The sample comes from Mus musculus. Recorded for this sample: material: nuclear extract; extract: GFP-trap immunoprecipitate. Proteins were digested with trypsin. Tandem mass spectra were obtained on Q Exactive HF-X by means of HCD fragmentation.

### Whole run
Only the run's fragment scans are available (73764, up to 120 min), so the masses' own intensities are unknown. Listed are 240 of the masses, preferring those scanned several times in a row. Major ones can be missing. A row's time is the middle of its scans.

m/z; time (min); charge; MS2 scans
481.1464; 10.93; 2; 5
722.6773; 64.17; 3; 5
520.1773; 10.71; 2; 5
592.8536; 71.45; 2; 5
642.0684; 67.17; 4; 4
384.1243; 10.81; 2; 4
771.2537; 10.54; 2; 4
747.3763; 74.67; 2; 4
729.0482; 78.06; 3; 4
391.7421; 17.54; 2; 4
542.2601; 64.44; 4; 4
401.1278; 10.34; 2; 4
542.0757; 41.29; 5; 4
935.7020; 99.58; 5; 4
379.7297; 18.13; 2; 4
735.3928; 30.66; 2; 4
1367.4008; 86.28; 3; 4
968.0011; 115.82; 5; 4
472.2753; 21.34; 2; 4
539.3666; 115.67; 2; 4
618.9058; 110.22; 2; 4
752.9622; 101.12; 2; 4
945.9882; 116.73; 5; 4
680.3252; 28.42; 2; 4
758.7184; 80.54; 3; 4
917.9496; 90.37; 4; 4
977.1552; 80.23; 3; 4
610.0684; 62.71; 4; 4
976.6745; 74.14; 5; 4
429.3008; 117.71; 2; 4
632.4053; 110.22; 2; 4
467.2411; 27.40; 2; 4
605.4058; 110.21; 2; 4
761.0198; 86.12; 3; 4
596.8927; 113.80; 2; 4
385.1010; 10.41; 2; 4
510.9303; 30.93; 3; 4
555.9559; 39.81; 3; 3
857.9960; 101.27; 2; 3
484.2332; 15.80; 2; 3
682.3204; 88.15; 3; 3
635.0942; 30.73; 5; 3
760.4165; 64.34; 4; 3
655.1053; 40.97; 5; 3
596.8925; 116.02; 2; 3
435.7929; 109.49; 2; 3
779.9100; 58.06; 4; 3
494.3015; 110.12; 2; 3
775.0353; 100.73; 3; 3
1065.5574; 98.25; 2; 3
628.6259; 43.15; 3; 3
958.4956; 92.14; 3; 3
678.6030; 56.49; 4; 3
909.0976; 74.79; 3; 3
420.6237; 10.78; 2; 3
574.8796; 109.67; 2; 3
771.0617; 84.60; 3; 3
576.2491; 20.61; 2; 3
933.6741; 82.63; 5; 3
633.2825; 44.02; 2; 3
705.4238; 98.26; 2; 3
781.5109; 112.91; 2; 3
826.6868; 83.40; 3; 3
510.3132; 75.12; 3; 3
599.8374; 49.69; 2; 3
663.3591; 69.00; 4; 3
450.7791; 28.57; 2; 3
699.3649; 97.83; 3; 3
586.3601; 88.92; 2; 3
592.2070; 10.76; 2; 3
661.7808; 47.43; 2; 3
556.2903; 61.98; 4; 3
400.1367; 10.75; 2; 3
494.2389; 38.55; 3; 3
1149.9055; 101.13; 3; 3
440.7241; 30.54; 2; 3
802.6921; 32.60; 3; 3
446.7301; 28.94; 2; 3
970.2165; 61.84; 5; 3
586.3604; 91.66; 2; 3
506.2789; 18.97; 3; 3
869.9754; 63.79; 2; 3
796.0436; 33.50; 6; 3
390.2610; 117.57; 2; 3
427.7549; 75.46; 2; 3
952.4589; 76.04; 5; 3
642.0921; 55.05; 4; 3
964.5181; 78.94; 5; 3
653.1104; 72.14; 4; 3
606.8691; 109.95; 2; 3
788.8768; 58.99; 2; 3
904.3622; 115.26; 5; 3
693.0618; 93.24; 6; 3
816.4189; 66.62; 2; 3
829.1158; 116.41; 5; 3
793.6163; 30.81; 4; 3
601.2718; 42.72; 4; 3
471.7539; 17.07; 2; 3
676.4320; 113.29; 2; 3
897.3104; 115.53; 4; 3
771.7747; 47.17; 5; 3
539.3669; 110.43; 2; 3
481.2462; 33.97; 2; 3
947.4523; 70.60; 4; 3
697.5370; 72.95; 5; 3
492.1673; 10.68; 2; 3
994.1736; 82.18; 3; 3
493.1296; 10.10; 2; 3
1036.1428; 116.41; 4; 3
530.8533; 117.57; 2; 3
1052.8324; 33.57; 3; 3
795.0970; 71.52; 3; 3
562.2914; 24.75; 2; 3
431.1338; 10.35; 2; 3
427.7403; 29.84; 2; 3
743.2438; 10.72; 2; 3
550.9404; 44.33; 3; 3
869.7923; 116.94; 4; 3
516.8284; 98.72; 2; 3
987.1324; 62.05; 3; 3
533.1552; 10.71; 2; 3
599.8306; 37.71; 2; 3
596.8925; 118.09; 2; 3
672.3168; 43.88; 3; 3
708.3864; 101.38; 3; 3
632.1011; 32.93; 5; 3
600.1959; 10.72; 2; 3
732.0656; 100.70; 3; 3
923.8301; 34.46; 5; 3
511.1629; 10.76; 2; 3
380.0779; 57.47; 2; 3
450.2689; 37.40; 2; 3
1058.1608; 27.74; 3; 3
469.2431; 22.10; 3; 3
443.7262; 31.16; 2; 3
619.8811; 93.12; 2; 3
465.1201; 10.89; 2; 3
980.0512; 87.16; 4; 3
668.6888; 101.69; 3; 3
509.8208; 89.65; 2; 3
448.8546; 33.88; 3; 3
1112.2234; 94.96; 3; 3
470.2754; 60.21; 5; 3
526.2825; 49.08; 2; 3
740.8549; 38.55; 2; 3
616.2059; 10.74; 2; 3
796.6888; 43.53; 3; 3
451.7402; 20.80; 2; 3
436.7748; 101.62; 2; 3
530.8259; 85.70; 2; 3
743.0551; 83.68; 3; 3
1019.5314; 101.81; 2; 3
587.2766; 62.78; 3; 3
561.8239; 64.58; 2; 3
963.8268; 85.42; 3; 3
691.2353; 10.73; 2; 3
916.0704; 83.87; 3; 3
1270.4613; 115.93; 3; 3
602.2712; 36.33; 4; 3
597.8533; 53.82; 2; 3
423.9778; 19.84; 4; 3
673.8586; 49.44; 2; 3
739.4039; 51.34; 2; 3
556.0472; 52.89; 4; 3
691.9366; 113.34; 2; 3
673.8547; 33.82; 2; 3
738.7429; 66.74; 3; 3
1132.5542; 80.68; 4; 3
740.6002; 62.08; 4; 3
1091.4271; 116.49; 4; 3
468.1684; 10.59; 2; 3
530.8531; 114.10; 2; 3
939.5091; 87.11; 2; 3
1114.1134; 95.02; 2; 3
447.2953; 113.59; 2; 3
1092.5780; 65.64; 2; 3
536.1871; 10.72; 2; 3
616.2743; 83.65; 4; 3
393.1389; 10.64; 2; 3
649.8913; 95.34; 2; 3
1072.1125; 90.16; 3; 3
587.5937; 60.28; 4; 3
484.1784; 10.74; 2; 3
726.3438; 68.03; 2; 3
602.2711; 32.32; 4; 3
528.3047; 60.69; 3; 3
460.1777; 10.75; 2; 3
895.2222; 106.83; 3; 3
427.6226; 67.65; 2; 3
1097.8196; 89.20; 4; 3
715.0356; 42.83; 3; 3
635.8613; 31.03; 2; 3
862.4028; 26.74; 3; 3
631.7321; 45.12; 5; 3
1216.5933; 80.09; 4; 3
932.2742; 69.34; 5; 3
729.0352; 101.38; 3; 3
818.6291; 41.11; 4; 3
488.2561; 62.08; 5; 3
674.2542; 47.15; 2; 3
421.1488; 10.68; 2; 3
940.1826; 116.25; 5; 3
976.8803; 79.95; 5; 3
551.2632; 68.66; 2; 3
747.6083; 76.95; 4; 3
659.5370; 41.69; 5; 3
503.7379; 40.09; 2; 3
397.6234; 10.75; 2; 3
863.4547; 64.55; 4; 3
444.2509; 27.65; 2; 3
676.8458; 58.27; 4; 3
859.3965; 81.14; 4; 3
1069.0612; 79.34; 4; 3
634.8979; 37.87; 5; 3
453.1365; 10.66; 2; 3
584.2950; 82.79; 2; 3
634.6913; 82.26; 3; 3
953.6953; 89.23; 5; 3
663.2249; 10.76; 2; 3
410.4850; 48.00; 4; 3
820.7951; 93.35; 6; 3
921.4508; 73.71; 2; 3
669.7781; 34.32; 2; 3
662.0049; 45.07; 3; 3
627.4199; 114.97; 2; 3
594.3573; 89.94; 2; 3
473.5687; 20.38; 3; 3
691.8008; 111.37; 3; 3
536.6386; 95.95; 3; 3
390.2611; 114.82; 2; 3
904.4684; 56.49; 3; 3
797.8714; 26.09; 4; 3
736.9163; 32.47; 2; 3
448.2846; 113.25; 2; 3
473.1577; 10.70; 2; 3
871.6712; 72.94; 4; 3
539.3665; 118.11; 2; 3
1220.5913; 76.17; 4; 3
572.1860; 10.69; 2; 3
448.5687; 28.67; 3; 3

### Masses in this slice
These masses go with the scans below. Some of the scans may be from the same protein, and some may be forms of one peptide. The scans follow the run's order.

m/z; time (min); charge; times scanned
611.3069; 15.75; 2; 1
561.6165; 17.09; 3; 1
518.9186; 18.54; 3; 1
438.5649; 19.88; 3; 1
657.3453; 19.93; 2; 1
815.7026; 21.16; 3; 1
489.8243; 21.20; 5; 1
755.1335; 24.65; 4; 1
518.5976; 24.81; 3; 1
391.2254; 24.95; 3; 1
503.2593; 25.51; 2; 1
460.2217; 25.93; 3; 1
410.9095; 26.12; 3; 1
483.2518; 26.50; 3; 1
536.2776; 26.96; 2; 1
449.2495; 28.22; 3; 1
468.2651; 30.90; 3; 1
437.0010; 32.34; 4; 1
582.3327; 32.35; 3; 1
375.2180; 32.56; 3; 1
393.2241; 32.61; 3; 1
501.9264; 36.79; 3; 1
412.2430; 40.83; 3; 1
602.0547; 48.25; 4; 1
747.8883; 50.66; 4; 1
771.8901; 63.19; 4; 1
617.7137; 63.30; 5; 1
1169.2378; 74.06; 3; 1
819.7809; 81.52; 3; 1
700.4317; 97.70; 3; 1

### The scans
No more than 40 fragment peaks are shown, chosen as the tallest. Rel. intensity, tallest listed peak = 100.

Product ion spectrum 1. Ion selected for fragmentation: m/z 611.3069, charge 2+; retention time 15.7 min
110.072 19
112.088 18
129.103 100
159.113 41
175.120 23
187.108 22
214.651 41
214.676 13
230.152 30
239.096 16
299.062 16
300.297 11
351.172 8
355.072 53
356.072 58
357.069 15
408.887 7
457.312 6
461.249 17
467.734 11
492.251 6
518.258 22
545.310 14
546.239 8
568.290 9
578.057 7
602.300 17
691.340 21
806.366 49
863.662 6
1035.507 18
Call: SVTKDTEGSAAR
Probability correct: 99%
From: Integrator complex subunit 4 (Ints4, Q8CIM8)
Peak identities:
y1	175.120
y5	461.249
y7	691.340
y8	806.366
y9²⁺	467.734
y10	1035.507
y10²⁺	518.258
b2	187.108
a2	159.113
parent-H2O²⁺	602.300
immonium R-NH3	112.088

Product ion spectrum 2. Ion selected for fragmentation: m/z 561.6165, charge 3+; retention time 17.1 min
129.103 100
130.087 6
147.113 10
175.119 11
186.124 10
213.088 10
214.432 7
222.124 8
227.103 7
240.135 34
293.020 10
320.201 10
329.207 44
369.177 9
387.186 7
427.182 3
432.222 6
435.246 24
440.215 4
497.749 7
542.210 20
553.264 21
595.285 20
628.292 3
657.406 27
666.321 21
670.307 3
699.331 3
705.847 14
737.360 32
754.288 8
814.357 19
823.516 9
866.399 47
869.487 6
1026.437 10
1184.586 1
Call: SGKPEEADPDPREKK
Probability correct: 99%
From: Replication termination factor 2 (Rtf2, Q99K95)
Peak identities:
y1	147.113
y5	657.406
y5²⁺	329.207
y7	869.487
y7²⁺	435.246
y10	1184.586
y12²⁺	705.847
b6	628.292
b7	699.331
b8	814.357
b10	1026.437
y1-H2O	129.103
y1-NH3	130.087
y5-H2O²⁺	320.201
int. PEEA	427.182
int. PEEAD	542.210
int. PDPRE	595.285

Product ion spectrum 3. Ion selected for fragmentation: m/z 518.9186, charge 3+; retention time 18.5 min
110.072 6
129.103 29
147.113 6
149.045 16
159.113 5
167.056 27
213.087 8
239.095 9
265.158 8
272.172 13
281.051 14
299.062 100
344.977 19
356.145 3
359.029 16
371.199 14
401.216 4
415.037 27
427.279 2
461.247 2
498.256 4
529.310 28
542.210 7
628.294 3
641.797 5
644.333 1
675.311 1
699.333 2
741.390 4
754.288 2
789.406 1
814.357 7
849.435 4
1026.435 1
Compared with scan 2, the neutral mass is about 128.09 Da lighter. The peaks in common include scan 2's b6, b7, b8, b10 and y1. Moved by the same mass, divided by the ion's charge: that scan's y5 to 529.310 (y4 here), y5²⁺ to 265.158 (y4²⁺ here), y7 to 741.390 (y6 here), y7²⁺ to 371.199 (y6²⁺ here), y12²⁺ to 641.797 (y11²⁺ here).
Call: SGKPEEADPDPREK
Probability correct: 99%
From: Replication termination factor 2 (Rtf2, Q99K95)
Peak identities:
y1	147.113
y4	529.310
y4²⁺	265.158
y5	644.333
y6	741.390
y6²⁺	371.199
y11²⁺	641.797
b6	628.294
b7	699.333
b8	814.357
b10	1026.435
y1-H2O	129.103
int. PEE	356.145
int. PEEAD	542.210

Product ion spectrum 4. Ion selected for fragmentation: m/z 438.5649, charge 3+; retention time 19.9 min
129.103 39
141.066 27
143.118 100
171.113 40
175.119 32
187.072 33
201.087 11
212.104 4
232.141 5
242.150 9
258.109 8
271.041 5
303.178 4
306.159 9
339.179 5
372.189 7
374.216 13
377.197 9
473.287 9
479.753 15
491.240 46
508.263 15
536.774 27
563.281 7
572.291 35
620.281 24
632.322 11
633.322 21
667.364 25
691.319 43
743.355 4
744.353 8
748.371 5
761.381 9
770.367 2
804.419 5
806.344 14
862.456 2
Call: GLAGGPGHGHVAAGR
Probability correct: 99%
From: Scaffold attachment factor B2 (Safb2, Q80YR5)
Peak identities:
y1	175.119
y2	232.141
y3	303.178
y4	374.216
y5	473.287
y7	667.364
y8	804.419
y10²⁺	479.753
y11²⁺	508.263
y12²⁺	536.774
y13²⁺	572.291
b2	171.113
b3	242.150
a2	143.118
int. GGP	212.104
Probably co-isolated: ADAENAMR (2+, m/z 439.20): b2 187.072, b3 258.109, y2 306.159, y3 377.197, y4 491.240, y5 620.281, y6 691.319, y7 806.344

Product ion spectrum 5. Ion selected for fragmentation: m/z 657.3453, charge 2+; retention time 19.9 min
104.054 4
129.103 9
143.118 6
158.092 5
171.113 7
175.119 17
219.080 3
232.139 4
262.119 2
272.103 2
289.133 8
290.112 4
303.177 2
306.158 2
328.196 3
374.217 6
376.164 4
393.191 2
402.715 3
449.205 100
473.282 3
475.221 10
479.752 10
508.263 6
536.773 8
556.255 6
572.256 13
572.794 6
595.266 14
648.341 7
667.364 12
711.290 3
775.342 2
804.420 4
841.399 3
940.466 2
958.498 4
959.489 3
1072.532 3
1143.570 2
The same neutral mass as scan 4, at another charge and at about the same time. Shared peaks include that scan's y3, y4, y5, y7, y8, y10²⁺, y11²⁺ and y12²⁺.
Call: GLAGGPGHGHVAAGR
Probability correct: 99%
From: Scaffold attachment factor B2 (Safb2, Q80YR5)
Peak identities:
y1	175.119
y2	232.139
y3	303.177
y4	374.217
y5	473.282
y7	667.364
y8	804.420
y8²⁺	402.715
y10	958.498
y10²⁺	479.752
y11²⁺	508.263
y12	1072.532
y12²⁺	536.773
y13	1143.570
b2	171.113
b10	841.399
b11	940.466
y1-NH3	158.092
a2	143.118
parent-H2O²⁺	648.341

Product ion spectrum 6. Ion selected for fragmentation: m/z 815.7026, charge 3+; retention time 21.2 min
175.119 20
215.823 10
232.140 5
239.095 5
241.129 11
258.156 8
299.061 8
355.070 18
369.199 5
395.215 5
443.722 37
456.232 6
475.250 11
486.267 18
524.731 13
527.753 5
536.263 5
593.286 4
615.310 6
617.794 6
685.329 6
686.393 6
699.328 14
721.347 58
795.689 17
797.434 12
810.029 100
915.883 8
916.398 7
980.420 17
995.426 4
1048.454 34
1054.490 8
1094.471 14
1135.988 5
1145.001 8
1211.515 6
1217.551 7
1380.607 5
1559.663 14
Call: TRVEERDGQYYPDDQHSHGR
Probability correct: 99%
From: Scaffold attachment factor B2 (Safb2, Q80YR5)
Peak identities:
y1	175.119
y2	232.140
y3	369.199
y4	456.232
y5	593.286
y6	721.347
y9	1048.454
y9²⁺	524.731
y10	1211.515
y13	1559.663
y16²⁺	980.420
y18²⁺	1094.471
b2	258.156
b4	486.267
b5	615.310
b7²⁺	443.722
b9²⁺	536.263
b10²⁺	617.794
b11²⁺	699.328
b19²⁺	1135.988
b2-NH3	241.129
b9-NH3	1054.490
b9-NH3²⁺	527.753
b10-NH3	1217.551
b11-NH3	1380.607
parent-NH3³⁺	810.029

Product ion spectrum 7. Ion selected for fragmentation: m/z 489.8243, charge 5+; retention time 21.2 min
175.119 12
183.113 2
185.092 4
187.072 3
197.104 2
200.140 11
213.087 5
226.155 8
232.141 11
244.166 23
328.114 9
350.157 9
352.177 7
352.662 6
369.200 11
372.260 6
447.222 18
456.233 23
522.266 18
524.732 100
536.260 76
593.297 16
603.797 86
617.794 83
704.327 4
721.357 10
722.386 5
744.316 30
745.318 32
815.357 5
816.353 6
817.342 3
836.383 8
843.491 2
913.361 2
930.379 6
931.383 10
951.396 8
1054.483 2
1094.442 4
The same neutral mass as scan 6, in a different charge state and at about the same time. Recurring here: that scan's b10²⁺, y1, y2, y3, y4, y5, y6 and y9²⁺.
Call: TRVEERDGQYYPDDQHSHGR
Probability correct: 99%
From: Scaffold attachment factor B2 (Safb2, Q80YR5)
Peak identities:
y1	175.119
y2	232.141
y3	369.200
y4	456.233
y5	593.297
y6	721.357
y7	836.383
y8	951.396
y9²⁺	524.732
y9³⁺	350.157
b9²⁺	536.260
b10²⁺	617.794
y3-NH3	352.177
y6-NH3	704.327
y6-NH3²⁺	352.662
b9-NH3	1054.483
int. PD-CO	185.092
int. PD	213.087
int. PDD	328.114
Probably co-isolated: LRDEDDADYKPK (3+, m/z 488.90): y2 244.166, y3 372.260, b6 744.316, b7 815.357, b8 930.379

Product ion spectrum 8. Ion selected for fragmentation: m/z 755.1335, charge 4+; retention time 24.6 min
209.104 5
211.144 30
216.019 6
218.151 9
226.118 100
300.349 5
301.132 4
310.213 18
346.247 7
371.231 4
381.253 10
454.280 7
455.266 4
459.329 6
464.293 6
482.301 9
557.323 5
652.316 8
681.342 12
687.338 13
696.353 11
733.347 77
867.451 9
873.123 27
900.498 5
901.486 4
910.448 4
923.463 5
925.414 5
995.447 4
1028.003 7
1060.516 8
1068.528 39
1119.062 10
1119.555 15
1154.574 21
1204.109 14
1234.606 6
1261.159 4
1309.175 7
Call: SSPQPLVATPSQHHHQQQQQQQQQIK via the M+1 peak
Probability correct: 60%
Next best: something else [40%]
From: CXXC-type zinc finger protein 1 (Cxxc1, Q9CWW7), if the peptide is right
Peak identities:
y7	900.498
y17²⁺	1068.528
y18²⁺	1119.062
y19²⁺	1154.574
y20²⁺	1204.109
y22²⁺	1309.175
y22³⁺	873.123
y3-NH3	371.231
int. PLV	310.213
int. PLVA	381.253
int. PLVAT	482.301
y18²⁺+i	1119.555

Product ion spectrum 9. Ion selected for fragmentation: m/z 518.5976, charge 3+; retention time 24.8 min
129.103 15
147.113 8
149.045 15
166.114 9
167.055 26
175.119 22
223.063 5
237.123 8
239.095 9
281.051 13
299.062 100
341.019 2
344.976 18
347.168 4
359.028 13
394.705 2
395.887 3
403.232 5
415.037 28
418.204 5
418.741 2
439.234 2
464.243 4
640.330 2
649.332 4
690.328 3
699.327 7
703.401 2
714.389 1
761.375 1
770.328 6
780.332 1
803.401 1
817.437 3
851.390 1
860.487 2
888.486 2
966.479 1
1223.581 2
Call: (-17.03)-QQEQLRAEQERR
Probability correct: 90%
From: Scaffold attachment factor B2 (Safb2, Q80YR5)
Peak identities:
y1	175.119
y2²⁺	166.114
y6²⁺	394.705
y9³⁺	395.887
b8	966.479
b10	1223.581
b11²⁺	690.328
y7-NH3²⁺	464.243
y10-NH3²⁺	649.332

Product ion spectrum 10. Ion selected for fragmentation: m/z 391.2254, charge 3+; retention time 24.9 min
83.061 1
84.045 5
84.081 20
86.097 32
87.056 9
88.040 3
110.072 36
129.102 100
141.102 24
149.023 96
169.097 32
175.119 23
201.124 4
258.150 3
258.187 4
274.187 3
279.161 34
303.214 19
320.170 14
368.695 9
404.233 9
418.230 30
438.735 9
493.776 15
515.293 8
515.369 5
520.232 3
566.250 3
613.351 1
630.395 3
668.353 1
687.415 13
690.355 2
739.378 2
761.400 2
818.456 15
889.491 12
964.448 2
Call: GKPAMGDVLRK
Probability correct: 99%
From: FMR1-interacting protein NUFIP2 (Nufip2, Q5F2E7)
Peak identities:
y2	303.214
y4	515.369
y4²⁺	258.187
y5	630.395
y6	687.415
y7	818.456
y8	889.491
y9²⁺	493.776
y1-H2O	129.102
b2-NH3	169.097
immonium K-NH3	84.081
immonium L/I	86.097
immonium D	88.040

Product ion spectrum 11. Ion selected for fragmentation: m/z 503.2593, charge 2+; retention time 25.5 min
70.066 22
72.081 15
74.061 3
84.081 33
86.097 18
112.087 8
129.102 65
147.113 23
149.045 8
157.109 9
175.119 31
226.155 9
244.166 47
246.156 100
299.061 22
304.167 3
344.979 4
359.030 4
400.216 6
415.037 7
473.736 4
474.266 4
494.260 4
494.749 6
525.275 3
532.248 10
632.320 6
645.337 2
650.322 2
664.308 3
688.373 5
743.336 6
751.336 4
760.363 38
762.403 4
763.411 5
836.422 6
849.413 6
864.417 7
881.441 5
Call: RPYDLDAR
Probability correct: 99%
From: Scaffold attachment factor B2 (Safb2, Q80YR5)
Peak identities:
y1	175.119
y2	246.156
y4	474.266
y7	849.413
b4	532.248
b5	645.337
b6	760.363
y1-H2O	157.109
b6-NH3	743.336
parent-H2O²⁺	494.260
parent-NH3²⁺	494.749
immonium P	70.066
immonium L/I	86.097
immonium R-NH3	112.087

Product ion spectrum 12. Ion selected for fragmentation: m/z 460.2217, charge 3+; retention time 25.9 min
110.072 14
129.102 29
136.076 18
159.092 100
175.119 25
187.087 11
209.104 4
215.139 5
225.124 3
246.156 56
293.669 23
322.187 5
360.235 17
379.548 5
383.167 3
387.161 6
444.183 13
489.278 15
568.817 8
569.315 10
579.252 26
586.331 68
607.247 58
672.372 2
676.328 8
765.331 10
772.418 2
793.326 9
Call: RDDGYWPEGKR
Probability correct: 99%
From: Scaffold attachment factor B2 (Safb2, Q80YR5)
Peak identities:
y1	175.119
y3	360.235
y4	489.278
y5	586.331
y5²⁺	293.669
b3	387.161
b4	444.183
b5	607.247
b6	793.326
a5	579.252
a6	765.331
immonium Y	136.076
immonium W	159.092

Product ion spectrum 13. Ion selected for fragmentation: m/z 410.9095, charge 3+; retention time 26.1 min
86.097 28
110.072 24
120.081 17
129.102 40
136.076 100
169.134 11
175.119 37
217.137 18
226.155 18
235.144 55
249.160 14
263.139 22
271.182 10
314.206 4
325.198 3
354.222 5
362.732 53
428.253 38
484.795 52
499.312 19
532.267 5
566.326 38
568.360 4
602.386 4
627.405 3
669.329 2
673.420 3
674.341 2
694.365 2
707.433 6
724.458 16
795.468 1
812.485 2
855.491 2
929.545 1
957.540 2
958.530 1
Call: VYIMPKPARR
Probability correct: 99%
From: Integrator complex subunit 4 (Ints4, Q8CIM8)
Peak identities:
y1	175.119
y4	499.312
y5	627.405
y5²⁺	314.206
y6	724.458
y6²⁺	362.732
y7	855.491
y7²⁺	428.253
y8²⁺	484.795
y9²⁺	566.326
b2	263.139
y6-NH3	707.433
y6-NH3²⁺	354.222
a2	235.144
int. PK	226.155
int. PAR	325.198
immonium L/I	86.097
immonium Y	136.076

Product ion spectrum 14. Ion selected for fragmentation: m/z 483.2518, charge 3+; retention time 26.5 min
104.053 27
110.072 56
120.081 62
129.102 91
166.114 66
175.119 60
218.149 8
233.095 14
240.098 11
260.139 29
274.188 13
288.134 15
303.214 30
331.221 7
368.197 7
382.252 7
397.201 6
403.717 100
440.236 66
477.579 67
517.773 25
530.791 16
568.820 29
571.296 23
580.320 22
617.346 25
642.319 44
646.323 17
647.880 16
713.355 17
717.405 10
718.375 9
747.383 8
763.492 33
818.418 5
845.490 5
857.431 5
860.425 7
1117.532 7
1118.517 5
Call: EQRLDAFQERR
Probability correct: 99%
From: Scaffold attachment factor B2 (Safb2, Q80YR5)
Peak identities:
y1	175.119
y2	331.221
y2²⁺	166.114
y5²⁺	368.197
y6²⁺	403.717
y8²⁺	517.773
y10³⁺	440.236
b5	642.319
b6	713.355
b7	860.425
b9	1117.532
y4-NH3	571.296
b2-H2O	240.098
parent-NH3³⁺	477.579
immonium F	120.081

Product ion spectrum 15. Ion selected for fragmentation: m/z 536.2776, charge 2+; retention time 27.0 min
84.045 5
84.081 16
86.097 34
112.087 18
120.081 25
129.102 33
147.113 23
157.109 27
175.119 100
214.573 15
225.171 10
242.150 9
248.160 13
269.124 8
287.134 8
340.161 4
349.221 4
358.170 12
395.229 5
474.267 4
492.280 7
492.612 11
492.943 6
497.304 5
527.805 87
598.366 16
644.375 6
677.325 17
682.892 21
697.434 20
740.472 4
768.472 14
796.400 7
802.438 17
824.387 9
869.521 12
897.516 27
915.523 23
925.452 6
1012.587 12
Call: no peptide assigned

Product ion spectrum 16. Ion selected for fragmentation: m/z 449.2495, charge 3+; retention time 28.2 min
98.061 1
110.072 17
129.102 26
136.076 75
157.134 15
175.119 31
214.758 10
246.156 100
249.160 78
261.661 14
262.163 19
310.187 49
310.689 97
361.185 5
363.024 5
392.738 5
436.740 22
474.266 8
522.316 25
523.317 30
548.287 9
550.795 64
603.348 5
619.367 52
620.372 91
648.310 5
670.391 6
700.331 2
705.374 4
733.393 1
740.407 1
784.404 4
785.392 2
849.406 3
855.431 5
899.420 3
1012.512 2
Relative to scan 11, the neutral mass is about 340.22 Da heavier. Shared peaks include scan 11's y1, y2, y4 and y7.
Call: ALRRPYDLDAR
Probability correct: 99%
From: Scaffold attachment factor B2 (Safb2, Q80YR5)
Peak identities:
y1	175.119
y2	246.156
y3	361.185
y4	474.266
y7	849.406
b7²⁺	436.740
b9²⁺	550.795
a2	157.134
immonium Y	136.076

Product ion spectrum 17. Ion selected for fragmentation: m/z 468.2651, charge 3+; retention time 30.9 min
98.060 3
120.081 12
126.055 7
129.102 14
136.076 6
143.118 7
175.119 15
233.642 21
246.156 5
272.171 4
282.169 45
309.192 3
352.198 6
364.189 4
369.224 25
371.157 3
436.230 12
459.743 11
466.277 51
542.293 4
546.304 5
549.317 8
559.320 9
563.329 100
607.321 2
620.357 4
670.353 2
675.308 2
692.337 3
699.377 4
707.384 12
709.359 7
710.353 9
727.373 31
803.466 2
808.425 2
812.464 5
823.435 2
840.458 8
Call: KLNEGQGLPPPPR
Probability correct: 99%
From: Scaffold attachment factor B2 (Safb2, Q80YR5)
Peak identities:
y1	175.119
y2	272.171
y3	369.224
y4	466.277
y4²⁺	233.642
y5	563.329
y5²⁺	282.169
b5	542.293
b6	670.353
b7	727.373
b7²⁺	364.189
b8	840.458
y3-NH3	352.198
y5-NH3	546.304
b7-H2O	709.359
b7-NH3	710.353
b8-NH3	823.435
a7	699.377
a8	812.464

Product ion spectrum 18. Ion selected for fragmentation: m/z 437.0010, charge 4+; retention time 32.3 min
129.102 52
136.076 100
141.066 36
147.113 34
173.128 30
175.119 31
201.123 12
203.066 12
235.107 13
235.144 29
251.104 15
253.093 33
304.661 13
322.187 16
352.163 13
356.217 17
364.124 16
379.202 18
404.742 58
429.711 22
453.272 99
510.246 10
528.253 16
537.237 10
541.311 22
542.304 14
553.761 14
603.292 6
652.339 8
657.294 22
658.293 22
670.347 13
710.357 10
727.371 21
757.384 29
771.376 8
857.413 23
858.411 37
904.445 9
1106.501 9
Against scan 17, this peptide measures about 342.20 Da heavier. Shared peaks include scan 17's b6, b7 and y1. Shifted by that mass, divided by the ion's charge: scan 17's y4²⁺ to 404.742 (y7²⁺ here), y5²⁺ to 453.272 (y8²⁺ here).
Call: KLNEGQGLPPPPRVSR
Probability correct: 90%
From: Scaffold attachment factor B2 (Safb2, Q80YR5)
Peak identities:
y1	175.119
y6²⁺	356.217
y7²⁺	404.742
y8²⁺	453.272
b6	670.347
b7	727.371
b6-H2O	652.339
Probably co-isolated: GQDHVVSDFSEHGSLK (4+, m/z 436.21): y1 147.113, b5 537.237, y5 541.311, y7 757.384, y8 904.445

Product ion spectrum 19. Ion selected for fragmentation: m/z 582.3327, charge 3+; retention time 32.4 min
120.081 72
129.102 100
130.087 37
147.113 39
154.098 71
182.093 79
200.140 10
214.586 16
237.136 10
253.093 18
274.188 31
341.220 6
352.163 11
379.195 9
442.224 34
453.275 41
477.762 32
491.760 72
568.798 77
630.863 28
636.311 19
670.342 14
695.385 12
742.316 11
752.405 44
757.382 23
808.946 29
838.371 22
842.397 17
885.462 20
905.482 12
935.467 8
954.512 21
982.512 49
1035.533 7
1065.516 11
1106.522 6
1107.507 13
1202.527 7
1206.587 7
Call: KLNEGQGLPPPPRVSR
Probability correct: 90%
From: Scaffold attachment factor B2 (Safb2, Q80YR5)
Peak identities:
y8²⁺	453.275
y12²⁺	630.863
y13²⁺	695.385
y14²⁺	752.405
y15²⁺	808.946

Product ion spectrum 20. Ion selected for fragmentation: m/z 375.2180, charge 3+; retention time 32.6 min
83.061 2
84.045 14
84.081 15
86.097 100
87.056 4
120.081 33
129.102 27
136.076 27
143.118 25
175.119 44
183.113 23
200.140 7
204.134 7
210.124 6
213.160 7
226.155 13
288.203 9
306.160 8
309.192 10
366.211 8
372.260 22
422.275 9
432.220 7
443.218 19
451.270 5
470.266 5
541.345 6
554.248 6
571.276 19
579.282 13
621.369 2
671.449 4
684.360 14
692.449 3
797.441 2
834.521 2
Call: QVVIIQHMR
Probability correct: 98%
From: Integrator complex subunit 4 (Ints4, Q8CIM8)
Peak identities:
y1	175.119
y2	306.160
y3	443.218
y4	571.276
y5	684.360
y6	797.441
y4-NH3	554.248
b2-H2O	210.124
b3-H2O	309.192
b4-H2O	422.275
a2	200.140
int. VI	213.160
immonium Q-NH3	84.045
immonium L/I	86.097

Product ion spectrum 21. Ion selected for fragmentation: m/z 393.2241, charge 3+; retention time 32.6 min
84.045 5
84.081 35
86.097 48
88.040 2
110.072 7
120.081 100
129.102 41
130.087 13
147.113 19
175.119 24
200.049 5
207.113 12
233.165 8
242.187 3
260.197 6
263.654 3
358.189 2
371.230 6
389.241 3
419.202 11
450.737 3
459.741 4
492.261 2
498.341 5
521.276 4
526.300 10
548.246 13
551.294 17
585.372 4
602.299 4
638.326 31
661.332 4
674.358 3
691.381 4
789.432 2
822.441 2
Call: RFDELKELK
Probability correct: 99%
From: mRNA export factor GLE1 (Gle1, Q8R322)
Peak identities:
y1	147.113
y2	260.197
y3	389.241
b3	419.202
b4	548.246
b5	661.332
b6	789.432
b7²⁺	459.741
y1-H2O	129.102
y1-NH3	130.087
y2-H2O	242.187
y3-H2O	371.230
b7-H2O²⁺	450.737
immonium E-H2O	84.045
immonium K-NH3	84.081
immonium L/I	86.097
immonium D	88.040
immonium F	120.081

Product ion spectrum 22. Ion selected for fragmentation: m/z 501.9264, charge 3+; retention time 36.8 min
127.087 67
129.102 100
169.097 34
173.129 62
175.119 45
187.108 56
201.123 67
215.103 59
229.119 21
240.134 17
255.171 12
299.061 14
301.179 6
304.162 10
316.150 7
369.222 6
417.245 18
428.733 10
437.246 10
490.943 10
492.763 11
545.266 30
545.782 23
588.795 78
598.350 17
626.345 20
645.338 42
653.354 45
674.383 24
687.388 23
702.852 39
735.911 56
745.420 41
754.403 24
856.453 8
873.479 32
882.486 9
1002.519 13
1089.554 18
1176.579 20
Call: VDLSSEQAEKLER
Probability correct: 99%
From: Protein FAM98B (Fam98b, Q80VD1)
Peak identities:
y1	175.119
y2	304.162
y3	417.245
y5	674.383
y6	745.420
y7	873.479
y7²⁺	437.246
y8	1002.519
y9	1089.554
y10	1176.579
y10²⁺	588.795
y11²⁺	645.338
y12²⁺	702.852
b2	215.103
y7-NH3	856.453
y7-NH3²⁺	428.733
y8-H2O²⁺	492.763
a2	187.108
int. LS-CO	173.129
int. LS	201.123
int. DL	229.119
int. DLS	316.150

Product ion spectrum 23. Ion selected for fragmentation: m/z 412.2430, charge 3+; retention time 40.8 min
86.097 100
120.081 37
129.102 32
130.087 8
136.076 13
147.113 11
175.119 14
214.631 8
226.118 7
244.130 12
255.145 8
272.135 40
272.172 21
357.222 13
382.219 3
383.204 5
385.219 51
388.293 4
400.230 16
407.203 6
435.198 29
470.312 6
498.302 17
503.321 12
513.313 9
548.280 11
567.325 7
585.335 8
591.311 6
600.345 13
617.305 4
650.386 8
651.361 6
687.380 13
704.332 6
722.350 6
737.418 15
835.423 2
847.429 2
Call: RDILSFDKIK
Probability correct: 99%
From: Scaffold attachment factor B2 (Safb2, Q80YR5)
Peak identities:
y1	147.113
y3	388.293
y4	503.321
y5	650.386
y6	737.418
b2	272.135
b3	385.219
b4	498.302
b5	585.335
b7	847.429
y1-H2O	129.102
y1-NH3	130.087
b5-H2O	567.325
a3	357.222
int. DK	244.130
immonium L/I	86.097
immonium F	120.081
Probably co-isolated: RDYLSSLQPR (3+, m/z 412.22): y1 175.119, y2 272.172, y3 400.230, b3 435.198, y4 513.313, b4 548.280, y5 600.345, y6 687.380, b6 722.350

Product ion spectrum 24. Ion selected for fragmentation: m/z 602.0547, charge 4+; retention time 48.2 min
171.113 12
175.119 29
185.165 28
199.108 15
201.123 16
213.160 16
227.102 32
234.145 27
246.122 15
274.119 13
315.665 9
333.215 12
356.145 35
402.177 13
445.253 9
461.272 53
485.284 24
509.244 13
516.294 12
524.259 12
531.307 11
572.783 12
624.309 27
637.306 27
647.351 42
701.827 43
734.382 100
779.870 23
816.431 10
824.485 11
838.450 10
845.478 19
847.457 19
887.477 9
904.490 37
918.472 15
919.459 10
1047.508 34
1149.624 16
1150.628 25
Call: KAFKEEGQEPEEVGISWGAVSK
Probability correct: 99%
From: Scaffold attachment factor B2 (Safb2, Q80YR5)
Peak identities:
y2	234.145
y3	333.215
y5	461.272
y6	647.351
y7	734.382
y8	847.457
y9	904.490
b8	918.472
b9	1047.508
b9²⁺	524.259
b10²⁺	572.783
b11²⁺	637.306
b12²⁺	701.827
b14²⁺	779.870
y6-NH3²⁺	315.665
int. GI	171.113
int. EP-CO	199.108
int. IS	201.123
int. EP	227.102
int. SW-CO	246.122
int. SW	274.119
int. EPE	356.145
int. SWGA	402.177

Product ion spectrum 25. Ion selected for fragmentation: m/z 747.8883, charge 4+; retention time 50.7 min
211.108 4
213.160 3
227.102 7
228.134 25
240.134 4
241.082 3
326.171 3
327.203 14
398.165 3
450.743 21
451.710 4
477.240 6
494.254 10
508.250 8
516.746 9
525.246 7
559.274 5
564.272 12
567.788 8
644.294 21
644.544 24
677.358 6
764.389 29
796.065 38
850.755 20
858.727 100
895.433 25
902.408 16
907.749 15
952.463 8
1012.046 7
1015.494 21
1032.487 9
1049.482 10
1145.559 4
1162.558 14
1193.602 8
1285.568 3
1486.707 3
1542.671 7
Call: VQVLYPDGQAQMIHPKPADFRNPGPGR
Probability correct: 60%
Next best: something else [40%]
From: Integrator complex subunit 4 (Ints4, Q8CIM8), if the peptide is right
Peak identities:
y8²⁺	450.743
y9	1015.494
y9²⁺	508.250
y22²⁺	1193.602
y22³⁺	796.065
b2	228.134
b3	327.203
y14-H2O²⁺	764.389
b2-NH3	211.108
int. PDGQ	398.165

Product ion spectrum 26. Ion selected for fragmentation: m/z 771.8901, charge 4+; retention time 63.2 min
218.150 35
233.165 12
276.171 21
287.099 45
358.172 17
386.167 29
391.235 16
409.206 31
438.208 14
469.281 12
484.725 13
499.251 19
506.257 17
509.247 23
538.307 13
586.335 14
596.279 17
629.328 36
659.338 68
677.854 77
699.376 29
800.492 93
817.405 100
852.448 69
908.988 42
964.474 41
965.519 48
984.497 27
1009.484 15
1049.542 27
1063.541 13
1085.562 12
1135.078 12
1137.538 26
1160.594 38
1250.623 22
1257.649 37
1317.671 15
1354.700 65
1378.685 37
Call: HASAAASKEDSWTLFKPPPVFPVDNSSAK
Probability correct: 90%
From: FMR1-interacting protein NUFIP2 (Nufip2, Q5F2E7)
Peak identities:
y2	218.150
y5	506.257
y8	817.405
y8²⁺	409.206
y9	964.474
y10	1063.541
y11	1160.594
y12	1257.649
y12²⁺	629.328
y13	1354.700
y13²⁺	677.854
b5	438.208
b6	509.247
b7	596.279
b10²⁺	484.725
int. FK	276.171
int. PPPV	391.235
Probably co-isolated: DGNVLLHEMQIQHPTASLIAK (3+, m/z 772.41): b3 287.099, b4 386.167, b5 499.251, y8 800.492, b9 1009.484, b10 1137.538, b11 1250.623, b12 1378.685

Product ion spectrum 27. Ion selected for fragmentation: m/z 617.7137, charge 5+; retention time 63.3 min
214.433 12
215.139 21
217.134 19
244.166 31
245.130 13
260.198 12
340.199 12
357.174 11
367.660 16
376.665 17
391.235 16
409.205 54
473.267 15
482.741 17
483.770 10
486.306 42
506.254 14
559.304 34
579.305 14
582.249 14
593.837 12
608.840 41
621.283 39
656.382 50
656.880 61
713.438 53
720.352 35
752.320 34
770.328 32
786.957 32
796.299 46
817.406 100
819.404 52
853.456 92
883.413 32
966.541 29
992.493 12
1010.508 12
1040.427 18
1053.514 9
Same neutral mass as scan 26, at another charge and at about the same time. The peaks in common include scan 26's y5, y8 and y8²⁺.
Call: HASAAASKEDSWTLFKPPPVFPVDNSSAK
Probability correct: 60%
Next best: something else [40%]
From: FMR1-interacting protein NUFIP2 (Nufip2, Q5F2E7), if the peptide is right
Peak identities:
y5	506.254
y6	621.283
y7	720.352
y8	817.406
y8²⁺	409.205
y9²⁺	482.741
int. PPPV	391.235
Probably co-isolated: HSDELTSLLGYFPNKK (3+, m/z 616.99): y4 486.306, b5 582.249, b7 770.328, y7 853.456, b8 883.413, y8 966.541, b10 1053.514

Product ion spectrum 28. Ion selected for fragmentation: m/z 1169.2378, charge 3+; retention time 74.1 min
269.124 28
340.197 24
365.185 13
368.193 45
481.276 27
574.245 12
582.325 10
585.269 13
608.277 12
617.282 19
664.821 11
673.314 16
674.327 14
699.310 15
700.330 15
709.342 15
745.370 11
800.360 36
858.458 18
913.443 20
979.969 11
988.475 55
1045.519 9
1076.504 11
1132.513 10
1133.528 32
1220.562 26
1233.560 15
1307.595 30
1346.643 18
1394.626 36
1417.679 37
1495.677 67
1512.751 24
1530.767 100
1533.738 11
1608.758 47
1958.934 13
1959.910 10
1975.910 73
Call: SGETQAVDKTDTIAIPNGVITSSSGYITNGYMSK
Probability correct: 99%
From: FMR1-interacting protein NUFIP2 (Nufip2, Q5F2E7)
Peak identities:
y3	365.185
y5	585.269
y6	699.310
y7	800.360
y8	913.443
y9	1076.504
y10	1133.528
y11	1220.562
y12	1307.595
y13	1394.626
y14	1495.677
y15	1608.758
y19²⁺	988.475
b6	574.245
b7	673.314
b11	1132.513
b12	1233.560
b12²⁺	617.282
b13	1346.643
b14	1417.679
b14²⁺	709.342
b15	1530.767
y19-NH3²⁺	979.969
b12-H2O²⁺	608.277
b13-H2O²⁺	664.821
b15-H2O	1512.751
int. PNG	269.124
int. PNGV	368.193
int. PNGVI	481.276
int. PNGVIT	582.325

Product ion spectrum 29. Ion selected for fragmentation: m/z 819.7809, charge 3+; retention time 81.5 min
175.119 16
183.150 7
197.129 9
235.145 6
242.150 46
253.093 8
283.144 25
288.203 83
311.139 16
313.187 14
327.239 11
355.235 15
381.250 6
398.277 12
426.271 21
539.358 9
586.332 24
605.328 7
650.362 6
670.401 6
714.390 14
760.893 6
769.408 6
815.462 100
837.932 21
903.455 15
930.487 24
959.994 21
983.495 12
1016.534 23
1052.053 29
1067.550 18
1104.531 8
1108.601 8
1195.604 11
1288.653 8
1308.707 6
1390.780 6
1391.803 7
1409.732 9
Call: AGLLALMLHQTIQHDPLTTDLR
Probability correct: 99%
From: CXXC-type zinc finger protein 1 (Cxxc1, Q9CWW7)
Peak identities:
y1	175.119
y2	288.203
y5	605.328
y7	815.462
y8	930.487
y9	1067.550
y10	1195.604
y11	1308.707
y12	1409.732
y13²⁺	769.408
y14²⁺	837.932
y16²⁺	959.994
y17²⁺	1016.534
y18²⁺	1052.053
y19²⁺	1108.601
b3	242.150
b4	355.235
b5	426.271
b6	539.358
b7	670.401
b13	1390.780
y13-NH3²⁺	760.893
a4	327.239
a5	398.277
int. HD	253.093

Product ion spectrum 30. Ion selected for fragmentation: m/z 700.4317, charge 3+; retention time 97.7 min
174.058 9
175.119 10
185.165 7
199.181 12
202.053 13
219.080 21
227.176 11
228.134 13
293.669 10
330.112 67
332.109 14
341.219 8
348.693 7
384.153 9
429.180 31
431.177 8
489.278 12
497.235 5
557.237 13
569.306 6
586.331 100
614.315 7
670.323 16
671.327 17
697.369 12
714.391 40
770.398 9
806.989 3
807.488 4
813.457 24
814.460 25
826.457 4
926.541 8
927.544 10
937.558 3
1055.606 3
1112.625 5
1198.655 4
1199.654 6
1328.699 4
Call: LLLFLSTELQALQILQKK
Probability correct: 60%
Next best: something else [40%]
From: Protein FAM98B (Fam98b, Q80VD1), if the peptide is right
Peak identities:
y14²⁺	806.989
b2	227.176
a2	199.181
y14²⁺+i	807.488

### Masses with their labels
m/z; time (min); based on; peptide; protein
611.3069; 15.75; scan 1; SVTKDTEGSAAR; Ints4
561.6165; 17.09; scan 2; SGKPEEADPDPREKK; Rtf2
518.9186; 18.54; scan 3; SGKPEEADPDPREK; Rtf2
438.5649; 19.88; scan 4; GLAGGPGHGHVAAGR; Safb2
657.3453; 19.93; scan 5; GLAGGPGHGHVAAGR; Safb2
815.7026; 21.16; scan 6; TRVEERDGQYYPDDQHSHGR; Safb2
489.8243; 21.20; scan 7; TRVEERDGQYYPDDQHSHGR; Safb2
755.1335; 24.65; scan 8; SSPQPLVATPSQHHHQQQQQQQQQIK via the M+1 peak (uncertain); Cxxc1, if the peptide is right
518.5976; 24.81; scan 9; (-17.03)-QQEQLRAEQERR; Safb2
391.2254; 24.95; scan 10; GKPAMGDVLRK; Nufip2
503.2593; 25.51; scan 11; RPYDLDAR; Safb2
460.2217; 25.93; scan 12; RDDGYWPEGKR; Safb2
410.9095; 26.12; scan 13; VYIMPKPARR; Ints4
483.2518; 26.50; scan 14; EQRLDAFQERR; Safb2
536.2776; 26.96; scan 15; unknown; -
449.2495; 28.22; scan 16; ALRRPYDLDAR; Safb2
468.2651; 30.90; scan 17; KLNEGQGLPPPPR; Safb2
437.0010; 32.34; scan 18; KLNEGQGLPPPPRVSR; Safb2
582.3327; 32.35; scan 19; KLNEGQGLPPPPRVSR; Safb2
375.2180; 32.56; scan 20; QVVIIQHMR; Ints4
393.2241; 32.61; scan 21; RFDELKELK; Gle1
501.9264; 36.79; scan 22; VDLSSEQAEKLER; Fam98b
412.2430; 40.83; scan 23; RDILSFDKIK; Safb2
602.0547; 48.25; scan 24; KAFKEEGQEPEEVGISWGAVSK; Safb2
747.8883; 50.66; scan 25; VQVLYPDGQAQMIHPKPADFRNPGPGR (uncertain); Ints4, if the peptide is right
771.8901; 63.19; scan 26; HASAAASKEDSWTLFKPPPVFPVDNSSAK; Nufip2
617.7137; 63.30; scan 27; HASAAASKEDSWTLFKPPPVFPVDNSSAK (uncertain); Nufip2, if the peptide is right
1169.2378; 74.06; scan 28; SGETQAVDKTDTIAIPNGVITSSSGYITNGYMSK; Nufip2
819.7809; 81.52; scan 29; AGLLALMLHQTIQHDPLTTDLR; Cxxc1
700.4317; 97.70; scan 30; LLLFLSTELQALQILQKK (uncertain); Fam98b, if the peptide is right

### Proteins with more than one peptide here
- Scans 1, 13 and 20: 3 peptides of Integrator complex subunit 4 (Ints4, Q8CIM8). These scans cover residues 184-195, 719-727 and 955-964 of its 964 residues. Scan 25 may belong here too.
- Scans 2 and 3: 2 peptides of Replication termination factor 2 (Rtf2, Q99K95). These scans cover residues 226-240 of its 307 residues.
- Scans 4, 5, 6, 7, 9, 11, 12, 14, 16, 17, 18, 19, 23 and 24: 11 peptides of Scaffold attachment factor B2 (Safb2, Q80YR5). These scans cover residues 57-78, 651-660, 690-700, 757-790, 831-850, 871-886 and 925-939 of its 991 residues.
- Scans 10, 26 and 28: 3 peptides of FMR1-interacting protein NUFIP2 (Nufip2, Q5F2E7). These scans cover residues 173-206, 292-302 and 323-351 of its 692 residues. Scan 27 may belong here too.